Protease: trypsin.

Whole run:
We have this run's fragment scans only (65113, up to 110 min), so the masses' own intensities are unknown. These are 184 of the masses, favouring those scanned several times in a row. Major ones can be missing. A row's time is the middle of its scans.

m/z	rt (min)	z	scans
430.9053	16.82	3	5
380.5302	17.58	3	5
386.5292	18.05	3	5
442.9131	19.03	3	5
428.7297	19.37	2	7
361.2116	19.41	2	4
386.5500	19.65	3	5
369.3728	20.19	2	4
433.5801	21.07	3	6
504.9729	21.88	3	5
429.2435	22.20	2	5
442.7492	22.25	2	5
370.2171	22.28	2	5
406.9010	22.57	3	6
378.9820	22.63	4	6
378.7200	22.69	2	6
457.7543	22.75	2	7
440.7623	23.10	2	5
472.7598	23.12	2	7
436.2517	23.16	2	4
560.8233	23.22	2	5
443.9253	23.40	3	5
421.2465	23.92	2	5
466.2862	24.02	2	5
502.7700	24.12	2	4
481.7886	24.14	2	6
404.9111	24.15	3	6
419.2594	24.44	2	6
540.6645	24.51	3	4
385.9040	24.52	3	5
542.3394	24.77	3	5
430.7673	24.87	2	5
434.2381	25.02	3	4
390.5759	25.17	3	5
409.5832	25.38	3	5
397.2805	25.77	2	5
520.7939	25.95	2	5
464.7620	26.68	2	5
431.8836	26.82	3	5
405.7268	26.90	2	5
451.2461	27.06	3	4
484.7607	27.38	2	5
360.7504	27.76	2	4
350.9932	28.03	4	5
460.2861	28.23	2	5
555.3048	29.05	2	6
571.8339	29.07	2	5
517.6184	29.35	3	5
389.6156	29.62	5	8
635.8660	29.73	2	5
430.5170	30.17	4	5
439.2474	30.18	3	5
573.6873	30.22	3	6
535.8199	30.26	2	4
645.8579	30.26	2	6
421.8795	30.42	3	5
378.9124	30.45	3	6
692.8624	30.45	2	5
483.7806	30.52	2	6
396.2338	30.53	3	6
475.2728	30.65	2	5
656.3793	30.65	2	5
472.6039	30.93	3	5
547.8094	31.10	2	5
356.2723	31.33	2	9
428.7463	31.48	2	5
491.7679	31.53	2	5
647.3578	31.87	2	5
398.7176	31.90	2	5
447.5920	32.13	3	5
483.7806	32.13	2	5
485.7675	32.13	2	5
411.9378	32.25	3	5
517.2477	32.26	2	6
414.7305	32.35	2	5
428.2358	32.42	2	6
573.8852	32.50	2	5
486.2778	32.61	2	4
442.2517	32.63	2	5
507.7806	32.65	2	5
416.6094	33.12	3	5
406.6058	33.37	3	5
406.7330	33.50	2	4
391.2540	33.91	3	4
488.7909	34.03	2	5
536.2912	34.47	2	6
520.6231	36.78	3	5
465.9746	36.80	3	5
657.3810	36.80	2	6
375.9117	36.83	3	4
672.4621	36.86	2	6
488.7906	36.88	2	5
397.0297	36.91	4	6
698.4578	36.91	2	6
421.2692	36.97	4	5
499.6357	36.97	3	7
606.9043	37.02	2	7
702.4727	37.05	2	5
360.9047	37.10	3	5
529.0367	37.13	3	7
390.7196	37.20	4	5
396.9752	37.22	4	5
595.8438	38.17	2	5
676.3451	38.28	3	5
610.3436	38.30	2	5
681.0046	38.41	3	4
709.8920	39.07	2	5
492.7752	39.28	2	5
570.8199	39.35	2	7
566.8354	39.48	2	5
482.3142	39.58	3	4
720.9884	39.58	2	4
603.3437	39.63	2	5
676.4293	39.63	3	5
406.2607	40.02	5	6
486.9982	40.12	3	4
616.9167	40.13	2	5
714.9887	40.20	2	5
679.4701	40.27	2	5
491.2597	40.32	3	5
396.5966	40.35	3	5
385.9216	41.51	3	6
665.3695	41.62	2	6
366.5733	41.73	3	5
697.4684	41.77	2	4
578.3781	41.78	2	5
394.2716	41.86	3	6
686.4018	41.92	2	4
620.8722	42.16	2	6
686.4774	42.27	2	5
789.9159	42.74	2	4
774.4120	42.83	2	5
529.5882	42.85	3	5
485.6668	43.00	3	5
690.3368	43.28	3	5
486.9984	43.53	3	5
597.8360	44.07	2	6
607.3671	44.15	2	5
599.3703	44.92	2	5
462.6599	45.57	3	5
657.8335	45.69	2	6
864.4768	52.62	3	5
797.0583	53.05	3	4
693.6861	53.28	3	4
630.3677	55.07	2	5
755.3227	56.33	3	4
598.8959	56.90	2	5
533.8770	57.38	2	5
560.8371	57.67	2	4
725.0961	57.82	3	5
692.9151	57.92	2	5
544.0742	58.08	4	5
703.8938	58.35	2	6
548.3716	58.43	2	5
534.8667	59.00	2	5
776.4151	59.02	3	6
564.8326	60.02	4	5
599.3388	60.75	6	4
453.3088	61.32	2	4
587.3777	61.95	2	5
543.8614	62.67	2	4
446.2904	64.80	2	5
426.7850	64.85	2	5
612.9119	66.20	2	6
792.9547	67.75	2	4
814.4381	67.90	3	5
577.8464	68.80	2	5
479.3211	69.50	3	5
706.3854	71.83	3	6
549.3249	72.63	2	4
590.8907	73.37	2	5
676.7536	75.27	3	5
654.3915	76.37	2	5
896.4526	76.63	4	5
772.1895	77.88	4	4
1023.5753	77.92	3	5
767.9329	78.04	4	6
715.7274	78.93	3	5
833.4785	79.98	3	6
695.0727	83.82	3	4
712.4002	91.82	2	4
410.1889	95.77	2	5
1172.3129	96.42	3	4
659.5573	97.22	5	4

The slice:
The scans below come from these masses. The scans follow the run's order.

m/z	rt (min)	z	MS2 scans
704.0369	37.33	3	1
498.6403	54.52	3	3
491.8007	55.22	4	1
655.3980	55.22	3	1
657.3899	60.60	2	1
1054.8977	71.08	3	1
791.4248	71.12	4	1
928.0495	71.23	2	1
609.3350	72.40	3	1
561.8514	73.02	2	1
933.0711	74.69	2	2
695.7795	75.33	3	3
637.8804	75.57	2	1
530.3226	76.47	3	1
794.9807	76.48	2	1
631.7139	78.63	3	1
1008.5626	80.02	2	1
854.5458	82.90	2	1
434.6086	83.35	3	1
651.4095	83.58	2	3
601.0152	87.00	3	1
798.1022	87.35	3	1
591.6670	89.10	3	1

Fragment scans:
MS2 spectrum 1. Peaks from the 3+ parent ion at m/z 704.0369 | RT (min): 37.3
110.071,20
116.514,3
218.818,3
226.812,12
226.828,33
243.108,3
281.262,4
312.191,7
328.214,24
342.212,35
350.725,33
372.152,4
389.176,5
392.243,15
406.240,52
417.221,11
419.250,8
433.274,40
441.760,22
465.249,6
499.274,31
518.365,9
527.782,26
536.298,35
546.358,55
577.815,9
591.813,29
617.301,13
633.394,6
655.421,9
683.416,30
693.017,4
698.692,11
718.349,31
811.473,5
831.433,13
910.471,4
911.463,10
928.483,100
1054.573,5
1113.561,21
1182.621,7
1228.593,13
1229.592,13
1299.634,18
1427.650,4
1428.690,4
ID: [+304.2071]-QIHQADGQPLTAEQNR (0.99)
Assigned peaks: 928.483 -> y8, 546.358 -> b2, 406.240 -> b4²⁺, 433.274 -> b1, 342.212 -> b3²⁺, 718.349 -> y6, 499.274 -> b6²⁺, 683.416 -> b3, 591.813 -> b8²⁺, 527.782 -> b7²⁺, 441.760 -> b5²⁺, 1113.561 -> y10, 110.071 -> imm. H, 1299.634 -> y12, 617.301 -> y5, 1229.592 -> y11 iso1, 1228.593 -> y11, 831.433 -> y7, 417.221 -> y3, 518.365 -> a2, 655.421 -> a3, 312.191 -> PLT internal, 1182.621 -> b8, 811.473 -> b4, 910.471 -> y8-H2O, 372.152 -> EQN internal, 243.108 -> QN internal

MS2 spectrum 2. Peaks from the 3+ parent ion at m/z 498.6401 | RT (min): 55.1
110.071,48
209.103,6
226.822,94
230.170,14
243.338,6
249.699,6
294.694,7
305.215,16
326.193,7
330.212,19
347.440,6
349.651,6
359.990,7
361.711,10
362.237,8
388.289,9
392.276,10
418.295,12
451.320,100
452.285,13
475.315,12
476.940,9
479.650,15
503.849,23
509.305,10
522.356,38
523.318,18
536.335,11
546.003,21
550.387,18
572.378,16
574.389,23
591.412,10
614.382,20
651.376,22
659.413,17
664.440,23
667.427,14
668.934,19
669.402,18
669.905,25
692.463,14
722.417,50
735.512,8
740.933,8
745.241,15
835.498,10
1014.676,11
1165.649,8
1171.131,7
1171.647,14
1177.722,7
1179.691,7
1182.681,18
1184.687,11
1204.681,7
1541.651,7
ID: [+304.2071]-FAQAIHAK[+304.2071] (0.99)
Assigned peaks: 451.320 -> y1, 722.417 -> b4, 110.071 -> imm. H, 522.356 -> y2, 651.376 -> b3, 330.212 -> y3²⁺, 523.318 -> b2, 659.413 -> y3, 305.215 -> tag ion, 452.285 -> b1, 835.498 -> b5

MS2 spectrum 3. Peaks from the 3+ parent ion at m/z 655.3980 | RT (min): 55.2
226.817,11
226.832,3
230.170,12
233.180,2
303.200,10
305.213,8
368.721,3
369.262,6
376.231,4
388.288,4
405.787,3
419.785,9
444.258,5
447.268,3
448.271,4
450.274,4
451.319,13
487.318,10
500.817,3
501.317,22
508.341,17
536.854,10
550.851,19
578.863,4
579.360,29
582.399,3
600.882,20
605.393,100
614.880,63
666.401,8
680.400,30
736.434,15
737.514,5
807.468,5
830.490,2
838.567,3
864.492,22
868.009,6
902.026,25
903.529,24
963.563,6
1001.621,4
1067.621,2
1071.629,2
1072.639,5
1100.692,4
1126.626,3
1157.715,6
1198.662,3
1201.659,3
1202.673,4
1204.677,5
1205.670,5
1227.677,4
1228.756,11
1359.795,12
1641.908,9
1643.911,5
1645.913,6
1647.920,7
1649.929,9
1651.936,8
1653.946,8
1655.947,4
ID: [+304.2071]-K[+304.2071]TYVGAMPGK[+304.2071] (0.99)
Assigned peaks: 605.393 -> y3, 614.880 -> b6²⁺, 680.400 -> b7²⁺, 579.360 -> b5²⁺, 501.317 -> b3²⁺, 864.492 -> y6, 550.851 -> b4²⁺, 508.341 -> y2, 736.434 -> y4, 451.319 -> y1, 1359.795 -> b7, 1228.756 -> b6, 303.200 -> y3²⁺, 419.785 -> b2²⁺, 305.213 -> tag ion, 963.563 -> y7, 1157.715 -> b5, 369.262 -> b1²⁺, 737.514 -> b1, 807.468 -> y5, 1001.621 -> b3, 1100.692 -> b4, 1227.677 -> y9, 1126.626 -> y8, 368.721 -> y4²⁺, 838.567 -> b2

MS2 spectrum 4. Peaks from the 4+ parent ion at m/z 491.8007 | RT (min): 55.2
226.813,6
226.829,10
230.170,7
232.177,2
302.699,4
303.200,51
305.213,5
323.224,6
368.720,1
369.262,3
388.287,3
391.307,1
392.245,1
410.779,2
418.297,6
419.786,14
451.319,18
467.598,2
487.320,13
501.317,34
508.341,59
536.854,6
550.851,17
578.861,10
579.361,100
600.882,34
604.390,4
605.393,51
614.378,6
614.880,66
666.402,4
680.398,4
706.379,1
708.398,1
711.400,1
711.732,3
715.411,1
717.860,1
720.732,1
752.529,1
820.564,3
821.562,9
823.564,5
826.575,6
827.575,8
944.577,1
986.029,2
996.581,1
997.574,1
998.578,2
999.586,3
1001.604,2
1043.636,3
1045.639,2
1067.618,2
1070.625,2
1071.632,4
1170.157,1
Same neutral mass as scan 3, at another charge and at about the same time. Recurring here: that scan's b5²⁺, b6²⁺, b7²⁺, y1, y2, y3, y3²⁺ and y4²⁺.
ID: [+304.2071]-K[+304.2071]TYVGAMPGK[+304.2071] (0.99)
Assigned peaks: 579.361 -> b5²⁺, 614.880 -> b6²⁺, 508.341 -> y2, 303.200 -> y3²⁺, 605.393 -> y3, 501.317 -> b3²⁺, 451.319 -> y1, 550.851 -> b4²⁺, 419.786 -> b2²⁺, 305.213 -> tag ion, 680.398 -> b7²⁺, 369.262 -> b1²⁺, 410.779 -> b2-H2O²⁺, 368.720 -> y4²⁺

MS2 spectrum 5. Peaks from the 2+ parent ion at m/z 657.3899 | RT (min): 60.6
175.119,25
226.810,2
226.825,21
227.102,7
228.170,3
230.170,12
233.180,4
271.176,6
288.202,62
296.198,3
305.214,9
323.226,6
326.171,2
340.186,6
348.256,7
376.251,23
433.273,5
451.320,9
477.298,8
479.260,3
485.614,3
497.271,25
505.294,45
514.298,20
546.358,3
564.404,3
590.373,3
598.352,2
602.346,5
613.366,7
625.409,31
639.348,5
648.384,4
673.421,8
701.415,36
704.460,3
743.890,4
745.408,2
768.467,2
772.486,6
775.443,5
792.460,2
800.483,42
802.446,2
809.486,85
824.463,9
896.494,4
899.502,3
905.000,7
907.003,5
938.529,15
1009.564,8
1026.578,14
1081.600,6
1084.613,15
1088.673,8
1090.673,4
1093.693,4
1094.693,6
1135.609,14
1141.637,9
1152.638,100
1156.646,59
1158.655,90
ID: [+304.2071]-AEPVVPELR (0.99)
Assigned peaks: 809.486 -> y7, 288.202 -> y2, 505.294 -> b2, 800.483 -> b5, 701.415 -> b4, 175.119 -> y1, 497.271 -> y4-NH3, 376.251 -> b1, 514.298 -> y4, 938.529 -> y8, 1026.578 -> b7, 305.214 -> tag ion, 477.298 -> a2, 673.421 -> a4, 227.102 -> EP internal, 348.256 -> a1, 613.366 -> y5, 340.186 -> PEL internal, 772.486 -> a5, 271.176 -> y2-NH3, 602.346 -> b3, 648.384 -> prec-H2O²⁺, 296.198 -> PVV internal, 326.171 -> EPV internal, 792.460 -> y7-NH3

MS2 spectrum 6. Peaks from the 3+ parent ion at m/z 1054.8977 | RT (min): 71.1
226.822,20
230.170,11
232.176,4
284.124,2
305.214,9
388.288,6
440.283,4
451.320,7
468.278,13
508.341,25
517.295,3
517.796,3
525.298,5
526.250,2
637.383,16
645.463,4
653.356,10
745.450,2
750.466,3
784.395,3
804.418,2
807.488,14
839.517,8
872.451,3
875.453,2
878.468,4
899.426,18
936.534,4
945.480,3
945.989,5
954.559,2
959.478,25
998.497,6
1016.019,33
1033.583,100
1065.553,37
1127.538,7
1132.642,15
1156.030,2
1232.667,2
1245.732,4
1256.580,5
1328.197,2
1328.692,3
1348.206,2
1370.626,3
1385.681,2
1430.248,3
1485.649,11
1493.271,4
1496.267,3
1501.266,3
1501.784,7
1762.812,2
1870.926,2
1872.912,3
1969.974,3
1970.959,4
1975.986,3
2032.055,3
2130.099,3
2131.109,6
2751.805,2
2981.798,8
ID: [+304.2071]-YGQMDVEENDK[+304.2071]LVPEGIEGK[+304.2071] (0.99)
Assigned peaks: 1033.583 -> y7, 1065.553 -> b13²⁺, 1016.019 -> b12²⁺, 508.341 -> y2, 959.478 -> b11²⁺, 899.426 -> b5, 637.383 -> y3, 1132.642 -> y8, 807.488 -> y5, 468.278 -> b1, 1485.649 -> b10, 653.356 -> b3, 305.214 -> tag ion, 839.517 -> y10²⁺, 451.320 -> y1, 1127.538 -> b7, 2131.109 -> b13 iso1, 998.497 -> b6, 1256.580 -> b8, 525.298 -> b2, 936.534 -> y6, 1245.732 -> y9, 440.283 -> a1, 645.463 -> K[+304.2071]LV internal, 750.466 -> y4, 517.796 -> y7²⁺ iso1, 517.295 -> y7²⁺, 2130.099 -> b13, 784.395 -> b4, 1370.626 -> b9, 526.250 -> PEGIE internal, 1348.206 -> y19²⁺, 284.124 -> PEG internal

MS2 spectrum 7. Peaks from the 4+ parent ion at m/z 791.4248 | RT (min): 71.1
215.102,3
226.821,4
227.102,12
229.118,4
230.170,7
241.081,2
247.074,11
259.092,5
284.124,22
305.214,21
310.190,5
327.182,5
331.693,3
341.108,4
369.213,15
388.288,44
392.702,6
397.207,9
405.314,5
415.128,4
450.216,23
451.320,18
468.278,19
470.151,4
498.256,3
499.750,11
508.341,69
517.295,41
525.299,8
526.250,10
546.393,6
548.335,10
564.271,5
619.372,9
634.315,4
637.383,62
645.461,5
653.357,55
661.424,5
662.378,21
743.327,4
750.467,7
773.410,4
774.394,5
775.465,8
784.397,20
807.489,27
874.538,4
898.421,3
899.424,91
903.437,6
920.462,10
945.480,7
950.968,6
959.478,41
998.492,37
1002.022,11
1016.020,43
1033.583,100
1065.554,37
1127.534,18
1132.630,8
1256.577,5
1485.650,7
The same neutral mass as scan 6, at another charge and at about the same time. The peaks in common include that scan's b13²⁺, y1, y2, y3, y4, y5, y7 and y7²⁺.
ID: [+304.2071]-YGQMDVEENDK[+304.2071]LVPEGIEGK[+304.2071] (0.99)
Assigned peaks: 1033.583 -> y7, 899.424 -> b5, 508.341 -> y2, 637.383 -> y3, 653.357 -> b3, 1016.020 -> b12²⁺, 517.295 -> y7²⁺, 959.478 -> b11²⁺, 1065.554 -> b13²⁺, 998.492 -> b6, 807.489 -> y5, 284.124 -> PEG internal, 662.378 -> NDK[+304.2071] internal, 305.214 -> tag ion, 784.397 -> b4, 468.278 -> b1, 1127.534 -> b7, 451.320 -> y1, 227.102 -> PE internal, 247.074 -> MD internal, 548.335 -> DK[+304.2071] internal, 526.250 -> PEGIE internal, 397.207 -> PEGI internal, 619.372 -> y3-H2O, 525.299 -> b2, 775.465 -> NDK[+304.2071]L internal, 1132.630 -> y15²⁺, 1485.650 -> b10, 750.467 -> y4, 950.968 -> b11-NH3²⁺, 546.393 -> K[+304.2071]L internal, 645.461 -> K[+304.2071]LV internal, 1256.577 -> b8, 661.424 -> DK[+304.2071]L internal, 259.092 -> EE internal, 310.190 -> y3-H2O²⁺, 229.118 -> VE internal, 215.102 -> DV internal, 241.081 -> EE-H2O internal

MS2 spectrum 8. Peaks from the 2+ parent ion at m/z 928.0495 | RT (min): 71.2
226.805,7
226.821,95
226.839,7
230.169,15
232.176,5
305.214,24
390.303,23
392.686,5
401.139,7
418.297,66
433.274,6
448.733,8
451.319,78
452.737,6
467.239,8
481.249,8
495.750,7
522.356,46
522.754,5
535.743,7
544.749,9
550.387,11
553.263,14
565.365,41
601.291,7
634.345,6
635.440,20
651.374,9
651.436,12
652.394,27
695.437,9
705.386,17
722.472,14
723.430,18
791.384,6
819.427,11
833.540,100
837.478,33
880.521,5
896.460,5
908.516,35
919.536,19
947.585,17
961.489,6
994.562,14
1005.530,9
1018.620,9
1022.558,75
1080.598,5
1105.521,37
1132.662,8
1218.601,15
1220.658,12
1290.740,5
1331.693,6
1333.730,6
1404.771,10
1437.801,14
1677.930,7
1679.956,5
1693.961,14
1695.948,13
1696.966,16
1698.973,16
ID: [+304.2071]-IFSANANPTLAK[+304.2071] (0.99)
Assigned peaks: 833.540 -> y5, 451.319 -> y1, 1022.558 -> b7, 418.297 -> b1, 522.356 -> y2, 565.365 -> b2, 908.516 -> b6, 837.478 -> b5, 652.394 -> b3, 305.214 -> tag ion, 390.303 -> a1, 635.440 -> y3, 919.536 -> prec-NH3²⁺, 723.430 -> b4, 947.585 -> y6, 1437.801 -> y11, 994.562 -> a7, 1220.658 -> b9, 1404.771 -> b11, 1005.530 -> b7-NH3, 695.437 -> a4, 1018.620 -> y7, 1132.662 -> y8, 1333.730 -> b10, 1290.740 -> y10, 880.521 -> a6

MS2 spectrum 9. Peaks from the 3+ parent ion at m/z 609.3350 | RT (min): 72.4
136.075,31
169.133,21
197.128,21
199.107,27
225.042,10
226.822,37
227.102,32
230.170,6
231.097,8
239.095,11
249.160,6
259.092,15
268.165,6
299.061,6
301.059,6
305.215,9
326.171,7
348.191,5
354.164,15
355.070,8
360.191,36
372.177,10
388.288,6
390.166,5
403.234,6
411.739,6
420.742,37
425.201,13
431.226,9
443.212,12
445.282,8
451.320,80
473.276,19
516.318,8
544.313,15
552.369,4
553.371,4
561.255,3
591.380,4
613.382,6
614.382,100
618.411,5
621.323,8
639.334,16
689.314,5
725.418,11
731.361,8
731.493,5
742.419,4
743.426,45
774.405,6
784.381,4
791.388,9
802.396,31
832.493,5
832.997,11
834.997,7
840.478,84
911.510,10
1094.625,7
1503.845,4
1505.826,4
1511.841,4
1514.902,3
ID: EEIAPVYLAPEYK[+304.2071] (0.99)
Assigned peaks: 614.382 -> y2, 840.478 -> y4, 451.320 -> y1, 743.426 -> y3, 420.742 -> y4²⁺, 360.191 -> PVY internal, 227.102 -> PE internal, 802.396 -> b7, 136.075 -> imm. Y, 199.107 -> PE-CO internal, 197.128 -> PV internal, 169.133 -> PV-CO internal, 473.276 -> PVYL internal, 639.334 -> b6, 259.092 -> b2, 544.313 -> PVYLA internal, 354.164 -> b3-H2O, 425.201 -> b4-H2O, 443.212 -> b4, 725.418 -> y3-H2O, 372.177 -> b3, 911.510 -> y5, 431.226 -> APVY internal, 305.215 -> tag ion, 621.323 -> b6-H2O, 231.097 -> a2, 268.165 -> APV internal, 411.739 -> y4-H2O²⁺, 774.405 -> a7, 390.166 -> PEY internal, 348.191 -> YLA internal, 784.381 -> b7-H2O

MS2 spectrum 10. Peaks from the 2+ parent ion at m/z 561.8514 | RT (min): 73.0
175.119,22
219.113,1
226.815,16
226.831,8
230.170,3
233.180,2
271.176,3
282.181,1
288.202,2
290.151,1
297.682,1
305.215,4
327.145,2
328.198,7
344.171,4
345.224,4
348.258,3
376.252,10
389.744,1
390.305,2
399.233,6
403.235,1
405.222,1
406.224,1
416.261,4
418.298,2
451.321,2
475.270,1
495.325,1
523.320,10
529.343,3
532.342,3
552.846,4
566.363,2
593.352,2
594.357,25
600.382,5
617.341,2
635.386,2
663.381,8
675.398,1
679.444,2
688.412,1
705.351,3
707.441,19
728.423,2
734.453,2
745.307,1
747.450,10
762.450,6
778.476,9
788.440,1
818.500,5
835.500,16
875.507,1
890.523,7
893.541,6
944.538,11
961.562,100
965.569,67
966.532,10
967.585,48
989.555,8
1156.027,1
ID: [+304.2071]-AFALAGLR (0.99)
Assigned peaks: 594.357 -> b3, 175.119 -> y1, 707.441 -> b4, 835.500 -> b6, 747.450 -> y7, 376.252 -> b1, 523.320 -> b2, 778.476 -> b5, 328.198 -> y3-NH3, 399.233 -> y4-NH3, 600.382 -> y6, 305.215 -> tag ion, 345.224 -> y3, 552.846 -> prec-H2O²⁺, 416.261 -> y4, 348.258 -> a1, 271.176 -> y2-NH3, 529.343 -> y5, 566.363 -> a3, 288.202 -> y2, 679.444 -> a4, 403.235 -> FALA internal, 495.325 -> a2
Likely co-fragmented peptide: [+304.2071]-LGGMVWR, 2+, precursor 561.82. Ions: 532.342 -> b3, 663.381 -> b4, 705.351 -> y6, 762.450 -> b5

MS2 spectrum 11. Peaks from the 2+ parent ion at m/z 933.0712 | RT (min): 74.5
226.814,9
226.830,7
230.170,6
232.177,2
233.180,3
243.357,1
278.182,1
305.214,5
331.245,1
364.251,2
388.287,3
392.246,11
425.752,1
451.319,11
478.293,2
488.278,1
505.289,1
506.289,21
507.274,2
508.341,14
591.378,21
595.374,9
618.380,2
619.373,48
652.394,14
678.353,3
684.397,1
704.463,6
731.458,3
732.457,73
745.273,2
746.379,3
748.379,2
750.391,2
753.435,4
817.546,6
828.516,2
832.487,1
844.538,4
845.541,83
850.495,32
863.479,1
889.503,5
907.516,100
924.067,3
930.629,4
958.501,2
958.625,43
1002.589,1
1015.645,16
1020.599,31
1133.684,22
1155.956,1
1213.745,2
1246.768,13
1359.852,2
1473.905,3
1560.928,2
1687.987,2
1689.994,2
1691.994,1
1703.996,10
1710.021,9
ID: [+304.2071]-SNILLIGPTGSGK[+304.2071] (0.99)
Assigned peaks: 907.516 -> y7, 845.541 -> b5, 732.457 -> b4, 619.373 -> b3, 958.625 -> b6, 850.495 -> y6, 1020.599 -> y8, 1133.684 -> y9, 506.289 -> b2, 591.378 -> a3, 1015.645 -> b7, 508.341 -> y2, 652.394 -> y4, 1246.768 -> y10, 392.246 -> b1, 451.319 -> y1, 595.374 -> y3, 704.463 -> a4, 817.546 -> a5, 305.214 -> tag ion, 889.503 -> y7-H2O, 753.435 -> y5, 930.629 -> a6, 924.067 -> prec-H2O²⁺, 1473.905 -> y12, 478.293 -> a2, 1213.745 -> b9, 828.516 -> b5-NH3, 364.251 -> a1, 1359.852 -> y11, 488.278 -> b2-H2O, 425.752 -> y6²⁺, 832.487 -> y6-H2O, 1002.589 -> y8-H2O

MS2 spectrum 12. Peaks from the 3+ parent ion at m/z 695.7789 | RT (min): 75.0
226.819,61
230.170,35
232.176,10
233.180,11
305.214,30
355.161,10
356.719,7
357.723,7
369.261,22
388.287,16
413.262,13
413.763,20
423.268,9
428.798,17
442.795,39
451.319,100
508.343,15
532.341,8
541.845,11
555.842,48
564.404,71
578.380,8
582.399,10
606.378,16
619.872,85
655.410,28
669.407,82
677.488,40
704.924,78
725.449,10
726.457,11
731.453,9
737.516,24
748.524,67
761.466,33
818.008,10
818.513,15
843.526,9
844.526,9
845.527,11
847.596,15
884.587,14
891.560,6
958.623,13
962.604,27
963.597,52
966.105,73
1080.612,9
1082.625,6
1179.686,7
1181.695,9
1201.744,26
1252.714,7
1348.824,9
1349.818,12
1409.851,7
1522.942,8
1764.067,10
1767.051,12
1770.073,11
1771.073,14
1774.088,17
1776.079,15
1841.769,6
ID: [+304.2071]-K[+304.2071]FPEQVALLK[+304.2071] (0.99)
Assigned peaks: 451.319 -> y1, 619.872 -> b5²⁺, 669.407 -> b6²⁺, 704.924 -> b7²⁺, 564.404 -> y2, 748.524 -> y4, 555.842 -> b4²⁺, 677.488 -> y3, 442.795 -> b2²⁺, 761.466 -> b8²⁺, 305.214 -> tag ion, 1201.744 -> y8, 737.516 -> b1, 369.261 -> b1²⁺, 847.596 -> y5, 818.513 -> b9²⁺ iso1, 884.587 -> b2, 958.623 -> y6-NH3, 1349.818 -> y9 iso1, 818.008 -> b9²⁺, 355.161 -> PEQ internal, 1348.824 -> y9

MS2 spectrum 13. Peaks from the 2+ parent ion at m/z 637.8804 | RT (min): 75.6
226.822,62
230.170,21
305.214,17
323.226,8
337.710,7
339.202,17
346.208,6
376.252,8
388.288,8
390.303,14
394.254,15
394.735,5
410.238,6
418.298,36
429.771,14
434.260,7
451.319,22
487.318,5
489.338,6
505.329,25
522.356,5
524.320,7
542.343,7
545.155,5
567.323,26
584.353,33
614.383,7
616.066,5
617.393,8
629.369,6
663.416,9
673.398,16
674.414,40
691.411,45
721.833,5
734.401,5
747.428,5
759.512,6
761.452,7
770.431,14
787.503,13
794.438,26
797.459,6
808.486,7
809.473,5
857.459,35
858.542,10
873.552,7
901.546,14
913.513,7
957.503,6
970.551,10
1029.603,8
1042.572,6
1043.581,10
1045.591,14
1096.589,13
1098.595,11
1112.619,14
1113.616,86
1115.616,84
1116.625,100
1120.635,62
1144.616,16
ID: [+304.2071]-LSWPLQAR (0.99)
Assigned peaks: 691.411 -> b3, 418.298 -> b1, 857.459 -> y7, 584.353 -> y5, 567.323 -> y5-NH3, 505.329 -> b2, 339.202 -> PLQ internal, 305.214 -> tag ion, 673.398 -> b3-H2O, 770.431 -> y6, 390.303 -> a1, 901.546 -> b5, 663.416 -> a3, 1029.603 -> b6, 873.552 -> a5, 410.238 -> PLQA internal, 629.369 -> prec-NH3²⁺, 487.318 -> b2-H2O

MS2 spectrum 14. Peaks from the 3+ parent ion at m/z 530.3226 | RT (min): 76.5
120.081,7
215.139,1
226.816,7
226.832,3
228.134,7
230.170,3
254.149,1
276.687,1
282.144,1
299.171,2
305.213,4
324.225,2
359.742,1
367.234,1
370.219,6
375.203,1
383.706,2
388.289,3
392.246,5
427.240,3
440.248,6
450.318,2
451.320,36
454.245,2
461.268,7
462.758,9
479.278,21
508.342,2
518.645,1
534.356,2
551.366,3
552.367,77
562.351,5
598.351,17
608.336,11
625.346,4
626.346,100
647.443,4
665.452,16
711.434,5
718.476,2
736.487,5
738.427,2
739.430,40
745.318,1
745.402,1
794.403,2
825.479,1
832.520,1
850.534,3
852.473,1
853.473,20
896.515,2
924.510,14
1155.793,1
ID: [+304.2071]-SSFINALTK[+304.2071] (0.99)
Assigned peaks: 626.346 -> b3, 552.367 -> y2, 739.430 -> b4, 451.320 -> y1, 479.278 -> b2, 853.473 -> b5, 598.351 -> a3, 665.452 -> y3, 924.510 -> b6, 608.336 -> b3-H2O, 228.134 -> IN internal, 120.081 -> imm. F, 461.268 -> b2-H2O, 711.434 -> a4, 736.487 -> y4, 392.246 -> b1, 647.443 -> y3-H2O, 305.213 -> tag ion, 850.534 -> y5, 534.356 -> y2-H2O, 896.515 -> a6, 299.171 -> INA internal, 718.476 -> y4-H2O, 324.225 -> y3-H2O²⁺, 832.520 -> y5-H2O, 215.139 -> LT internal, 825.479 -> a5, 359.742 -> y4-H2O²⁺, 375.203 -> FIN internal, 276.687 -> y2²⁺

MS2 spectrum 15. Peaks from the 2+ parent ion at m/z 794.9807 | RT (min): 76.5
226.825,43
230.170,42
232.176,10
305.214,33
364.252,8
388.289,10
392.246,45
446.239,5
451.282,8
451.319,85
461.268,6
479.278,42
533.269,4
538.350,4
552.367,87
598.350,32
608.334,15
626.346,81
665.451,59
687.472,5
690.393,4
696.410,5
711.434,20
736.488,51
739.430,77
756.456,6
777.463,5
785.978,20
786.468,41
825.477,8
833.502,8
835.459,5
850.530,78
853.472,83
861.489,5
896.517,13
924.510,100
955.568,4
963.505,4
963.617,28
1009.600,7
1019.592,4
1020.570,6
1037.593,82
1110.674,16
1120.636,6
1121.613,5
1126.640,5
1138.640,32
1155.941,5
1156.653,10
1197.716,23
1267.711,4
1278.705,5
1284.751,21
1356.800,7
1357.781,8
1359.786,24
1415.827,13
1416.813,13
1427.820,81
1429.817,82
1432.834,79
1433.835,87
The same neutral mass as scan 14, at another charge and at about the same time. Recurring here: that scan's b4, b5, b6, y1, y2, y3, y4 and y5.
ID: [+304.2071]-SSFINALTK[+304.2071] (0.99)
Assigned peaks: 924.510 -> b6, 552.367 -> y2, 451.319 -> y1, 853.472 -> b5, 1037.593 -> b7, 626.346 -> b3, 850.530 -> y5, 739.430 -> b4, 665.451 -> y3, 736.488 -> y4, 392.246 -> b1, 479.278 -> b2, 786.468 -> prec-NH3²⁺, 305.214 -> tag ion, 1138.640 -> b8, 598.350 -> a3, 963.617 -> y6, 1197.716 -> y8, 711.434 -> a4, 785.978 -> prec-H2O²⁺, 1110.674 -> y7, 608.334 -> b3-H2O, 896.517 -> a6, 364.252 -> a1, 833.502 -> y5-NH3, 825.477 -> a5, 451.282 -> a2, 1009.600 -> a7, 1020.570 -> b7-NH3, 1120.636 -> b8-H2O, 461.268 -> b2-H2O, 446.239 -> FINA internal, 835.459 -> b5-H2O, 1121.613 -> b8-NH3

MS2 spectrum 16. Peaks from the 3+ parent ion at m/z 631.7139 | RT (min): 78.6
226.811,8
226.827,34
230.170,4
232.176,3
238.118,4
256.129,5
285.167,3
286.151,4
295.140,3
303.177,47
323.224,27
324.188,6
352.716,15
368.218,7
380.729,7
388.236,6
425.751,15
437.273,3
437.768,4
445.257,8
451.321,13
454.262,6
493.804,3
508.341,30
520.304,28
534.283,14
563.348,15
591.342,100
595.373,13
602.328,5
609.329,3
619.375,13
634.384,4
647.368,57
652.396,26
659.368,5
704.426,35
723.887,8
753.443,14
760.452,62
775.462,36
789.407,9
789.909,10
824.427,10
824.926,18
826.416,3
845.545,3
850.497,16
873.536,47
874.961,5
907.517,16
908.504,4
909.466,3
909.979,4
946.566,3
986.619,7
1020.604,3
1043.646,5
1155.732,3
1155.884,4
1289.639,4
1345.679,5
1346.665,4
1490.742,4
Relative to scan 11, this peptide measures about 27.99 Da heavier. Shared peaks include that scan's y2, y3, y4, y5, y6, y6²⁺, y7 and y8. Moved by the same mass: scan 11's b2 to 534.283, b3 to 647.368, b4 to 760.452, b5 to 873.536, b6 to 986.619.
ID: [+304.2071]-S[+27.9949]NILLIGPTGSGK[+304.2071] (0.90)
Assigned peaks: 760.452 -> b4, 647.368 -> b3, 873.536 -> b5, 508.341 -> y2, 652.396 -> y4, 907.517 -> y7, 850.497 -> y6, 425.751 -> y6²⁺, 534.283 -> b2, 753.443 -> y5, 451.321 -> y1, 595.373 -> y3, 619.375 -> a3, 445.257 -> y7-H2O²⁺, 986.619 -> b6, 368.218 -> y5-H2O²⁺, 454.262 -> y7²⁺, 1043.646 -> b7, 256.129 -> GPT internal, 238.118 -> GPT-H2O internal, 634.384 -> y4-H2O, 845.545 -> a5, 1020.604 -> y8

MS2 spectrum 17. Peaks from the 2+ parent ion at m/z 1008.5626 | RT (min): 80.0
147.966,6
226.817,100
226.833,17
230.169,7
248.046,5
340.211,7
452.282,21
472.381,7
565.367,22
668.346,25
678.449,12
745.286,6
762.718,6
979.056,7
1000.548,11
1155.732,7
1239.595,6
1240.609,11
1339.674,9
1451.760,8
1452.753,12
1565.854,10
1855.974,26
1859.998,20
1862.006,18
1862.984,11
ID: [+304.2071]-FLLVTQNIDNLHER (0.90)
Assigned peaks: 668.346 -> y5, 565.367 -> b2, 452.282 -> b1, 678.449 -> b3, 1452.753 -> y12 iso1, 1451.760 -> y12, 1239.595 -> y10

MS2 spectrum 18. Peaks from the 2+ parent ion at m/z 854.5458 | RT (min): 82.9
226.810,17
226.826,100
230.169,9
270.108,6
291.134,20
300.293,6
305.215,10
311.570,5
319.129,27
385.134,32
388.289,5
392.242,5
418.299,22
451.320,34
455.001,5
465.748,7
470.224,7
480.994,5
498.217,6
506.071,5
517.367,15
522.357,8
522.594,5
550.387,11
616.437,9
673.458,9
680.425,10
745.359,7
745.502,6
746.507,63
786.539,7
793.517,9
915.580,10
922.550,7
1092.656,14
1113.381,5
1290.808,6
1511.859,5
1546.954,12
ID: [+304.2071]-LVVGLEIGTAK[+304.2071] (0.99)
Assigned peaks: 451.320 -> y1, 418.299 -> b1, 517.367 -> b2, 1092.656 -> y8, 915.580 -> b6, 680.425 -> y4, 305.215 -> tag ion, 793.517 -> y5, 616.437 -> b3, 673.458 -> b4, 522.357 -> y2, 786.539 -> b5, 922.550 -> y6, 1290.808 -> y10

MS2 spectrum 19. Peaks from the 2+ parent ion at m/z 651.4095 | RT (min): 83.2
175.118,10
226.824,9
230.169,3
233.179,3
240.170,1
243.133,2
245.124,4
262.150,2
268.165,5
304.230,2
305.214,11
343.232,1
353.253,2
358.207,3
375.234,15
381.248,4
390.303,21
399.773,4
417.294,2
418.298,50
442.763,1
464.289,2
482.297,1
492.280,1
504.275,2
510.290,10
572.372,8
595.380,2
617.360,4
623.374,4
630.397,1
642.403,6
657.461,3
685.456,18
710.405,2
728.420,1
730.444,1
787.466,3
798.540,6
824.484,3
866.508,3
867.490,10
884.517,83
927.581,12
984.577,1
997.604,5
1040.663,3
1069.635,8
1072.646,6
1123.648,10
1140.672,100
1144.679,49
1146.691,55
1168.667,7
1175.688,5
ID: [+304.2071]-LPGILELSR (0.99)
Assigned peaks: 884.517 -> y8, 418.298 -> b1, 390.303 -> a1, 685.456 -> b4, 375.234 -> y3, 927.581 -> b6, 305.214 -> tag ion, 175.118 -> y1, 510.290 -> PGILE internal, 867.490 -> y8-NH3, 572.372 -> b3, 798.540 -> b5, 642.403 -> prec-H2O²⁺, 268.165 -> PGI internal, 245.124 -> y2-NH3, 623.374 -> PGILEL internal, 381.248 -> PGIL internal, 617.360 -> y5, 866.508 -> y8-H2O, 787.466 -> y7, 358.207 -> y3-NH3, 657.461 -> a4, 1040.663 -> b7, 262.150 -> y2, 243.133 -> LE internal, 504.275 -> y4, 730.444 -> y6, 442.763 -> y8²⁺

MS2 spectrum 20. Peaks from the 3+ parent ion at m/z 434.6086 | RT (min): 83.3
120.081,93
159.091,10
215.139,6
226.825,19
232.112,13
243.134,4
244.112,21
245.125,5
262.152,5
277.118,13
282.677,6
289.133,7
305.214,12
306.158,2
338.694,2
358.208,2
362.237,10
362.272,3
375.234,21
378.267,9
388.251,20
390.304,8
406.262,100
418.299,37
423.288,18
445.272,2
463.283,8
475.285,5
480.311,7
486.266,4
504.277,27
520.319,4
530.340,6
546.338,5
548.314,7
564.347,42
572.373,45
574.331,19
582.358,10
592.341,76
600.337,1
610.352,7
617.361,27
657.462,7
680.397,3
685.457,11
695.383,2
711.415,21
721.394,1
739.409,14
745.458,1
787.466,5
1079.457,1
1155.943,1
The same neutral mass as scan 19, in a different charge state and at about the same time. Recurring here: that scan's b1, b3, b4, y2, y3, y4, y5 and y7.
ID: [+304.2071]-LPGILELSR (0.99)
Assigned peaks: 572.373 -> b3, 418.299 -> b1, 504.277 -> y4, 617.361 -> y5, 375.234 -> y3, 305.214 -> tag ion, 685.457 -> b4, 390.304 -> a1, 657.462 -> a4, 245.125 -> y2-NH3, 262.152 -> y2, 787.466 -> y7, 486.266 -> y4-H2O, 358.208 -> y3-NH3, 600.337 -> y5-NH3

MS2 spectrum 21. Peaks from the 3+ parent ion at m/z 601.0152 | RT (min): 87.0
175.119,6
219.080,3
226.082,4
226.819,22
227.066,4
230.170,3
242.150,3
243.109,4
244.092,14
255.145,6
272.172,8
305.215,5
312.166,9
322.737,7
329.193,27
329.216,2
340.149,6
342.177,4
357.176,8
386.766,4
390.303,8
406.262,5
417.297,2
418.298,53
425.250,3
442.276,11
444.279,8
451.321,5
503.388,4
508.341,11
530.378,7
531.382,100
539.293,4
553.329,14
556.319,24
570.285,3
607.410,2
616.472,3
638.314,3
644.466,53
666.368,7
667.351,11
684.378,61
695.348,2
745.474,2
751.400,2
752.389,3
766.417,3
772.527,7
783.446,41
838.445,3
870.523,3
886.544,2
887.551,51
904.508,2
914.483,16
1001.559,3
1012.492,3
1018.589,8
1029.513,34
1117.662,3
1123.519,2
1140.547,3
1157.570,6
ID: [+304.2071]-ILLQDMVQNIGPR (0.99)
Assigned peaks: 531.382 -> b2, 684.378 -> y6, 418.298 -> b1, 644.466 -> b3, 887.551 -> b5, 783.446 -> y7, 1029.513 -> y9, 329.193 -> y3, 556.319 -> y5, 914.483 -> y8, 244.092 -> QD internal, 442.276 -> y4, 667.351 -> y6-NH3, 312.166 -> y3-NH3, 390.303 -> a1, 272.172 -> y2, 357.176 -> LQD internal, 1018.589 -> b6, 772.527 -> b4, 175.119 -> y1, 255.145 -> y2-NH3, 1157.570 -> y10, 305.215 -> tag ion, 539.293 -> y5-NH3, 503.388 -> a2, 243.109 -> QN internal, 342.177 -> VQN internal, 766.417 -> y7-NH3, 1117.662 -> b7, 570.285 -> y10-H2O²⁺, 1140.547 -> y10-NH3, 870.523 -> b5-NH3, 242.150 -> LQ internal, 616.472 -> a3, 1001.559 -> b6-NH3, 1012.492 -> y9-NH3, 425.250 -> y4-NH3

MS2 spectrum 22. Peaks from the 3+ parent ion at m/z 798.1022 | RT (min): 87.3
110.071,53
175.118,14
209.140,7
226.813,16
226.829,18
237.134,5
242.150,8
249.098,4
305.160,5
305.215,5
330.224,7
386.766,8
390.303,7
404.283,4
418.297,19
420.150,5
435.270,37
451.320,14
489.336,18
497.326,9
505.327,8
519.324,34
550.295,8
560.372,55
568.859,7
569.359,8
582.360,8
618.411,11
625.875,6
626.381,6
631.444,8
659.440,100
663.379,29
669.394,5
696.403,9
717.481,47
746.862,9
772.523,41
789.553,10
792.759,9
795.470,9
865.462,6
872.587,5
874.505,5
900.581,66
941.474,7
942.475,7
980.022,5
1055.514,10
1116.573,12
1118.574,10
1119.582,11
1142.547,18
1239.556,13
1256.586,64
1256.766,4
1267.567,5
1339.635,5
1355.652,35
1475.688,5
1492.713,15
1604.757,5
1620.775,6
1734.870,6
ID: [+304.2071]-IAAVLQHVNSNYDIDLFR (0.99)
Assigned peaks: 659.440 -> b4, 900.581 -> b6, 1256.586 -> y10, 560.372 -> b3, 110.071 -> imm. H, 772.523 -> b5, 435.270 -> y3, 1355.652 -> y11, 519.324 -> b7²⁺, 663.379 -> y5, 418.297 -> b1, 1142.547 -> y9, 489.336 -> b2, 1492.713 -> y12, 175.118 -> y1, 1239.556 -> y10-NH3, 1055.514 -> y8, 746.862 -> y12²⁺, 242.150 -> LQ internal, 631.444 -> a4, 550.295 -> y4, 569.359 -> b8²⁺ iso1, 942.475 -> y7 iso1, 209.140 -> HV-CO internal, 568.859 -> b8²⁺, 941.474 -> y7, 390.303 -> a1, 1620.775 -> y13, 865.462 -> b13²⁺, 626.381 -> b9²⁺ iso1, 625.875 -> b9²⁺, 872.587 -> a6, 237.134 -> HV internal, 669.394 -> b10²⁺, 1475.688 -> y12-NH3, 305.215 -> tag ion, 305.160 -> y2-NH3

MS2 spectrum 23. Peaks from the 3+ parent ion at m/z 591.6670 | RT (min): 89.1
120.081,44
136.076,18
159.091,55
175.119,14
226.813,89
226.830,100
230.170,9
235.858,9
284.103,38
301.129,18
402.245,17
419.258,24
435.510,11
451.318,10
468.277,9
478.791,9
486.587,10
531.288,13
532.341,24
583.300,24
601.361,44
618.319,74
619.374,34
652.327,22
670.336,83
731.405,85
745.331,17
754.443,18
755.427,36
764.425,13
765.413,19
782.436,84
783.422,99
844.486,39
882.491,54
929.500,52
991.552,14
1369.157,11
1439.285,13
ID: [+304.2071]-NLSYFLISELNR (0.99)
Assigned peaks: 731.405 -> y6, 782.436 -> b4, 618.319 -> y5, 929.500 -> b5, 120.081 -> imm. F, 601.361 -> b3-H2O, 844.486 -> y7, 619.374 -> b3, 419.258 -> b1, 532.341 -> b2, 765.413 -> b4-NH3, 136.076 -> imm. Y, 754.443 -> a4, 402.245 -> y3, 175.119 -> y1, 991.552 -> y8, 764.425 -> b4-H2O, 531.288 -> y4

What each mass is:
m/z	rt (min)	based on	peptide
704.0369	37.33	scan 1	[+304.2071]-QIHQADGQPLTAEQNR
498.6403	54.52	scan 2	[+304.2071]-FAQAIHAK[+304.2071]
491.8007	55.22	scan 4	[+304.2071]-K[+304.2071]TYVGAMPGK[+304.2071]
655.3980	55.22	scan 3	[+304.2071]-K[+304.2071]TYVGAMPGK[+304.2071]
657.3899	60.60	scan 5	[+304.2071]-AEPVVPELR
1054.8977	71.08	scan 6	[+304.2071]-YGQMDVEENDK[+304.2071]LVPEGIEGK[+304.2071]
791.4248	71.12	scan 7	[+304.2071]-YGQMDVEENDK[+304.2071]LVPEGIEGK[+304.2071]
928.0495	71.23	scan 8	[+304.2071]-IFSANANPTLAK[+304.2071]
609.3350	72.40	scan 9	EEIAPVYLAPEYK[+304.2071]
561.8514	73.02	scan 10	[+304.2071]-AFALAGLR
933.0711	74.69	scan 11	[+304.2071]-SNILLIGPTGSGK[+304.2071]
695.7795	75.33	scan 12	[+304.2071]-K[+304.2071]FPEQVALLK[+304.2071]
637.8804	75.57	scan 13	[+304.2071]-LSWPLQAR
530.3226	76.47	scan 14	[+304.2071]-SSFINALTK[+304.2071]
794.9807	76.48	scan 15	[+304.2071]-SSFINALTK[+304.2071]
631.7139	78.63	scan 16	[+304.2071]-S[+27.9949]NILLIGPTGSGK[+304.2071]
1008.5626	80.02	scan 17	[+304.2071]-FLLVTQNIDNLHER
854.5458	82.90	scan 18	[+304.2071]-LVVGLEIGTAK[+304.2071]
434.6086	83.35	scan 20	[+304.2071]-LPGILELSR
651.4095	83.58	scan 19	[+304.2071]-LPGILELSR
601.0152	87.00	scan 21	[+304.2071]-ILLQDMVQNIGPR
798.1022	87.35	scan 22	[+304.2071]-IAAVLQHVNSNYDIDLFR
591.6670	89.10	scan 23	[+304.2071]-NLSYFLISELNR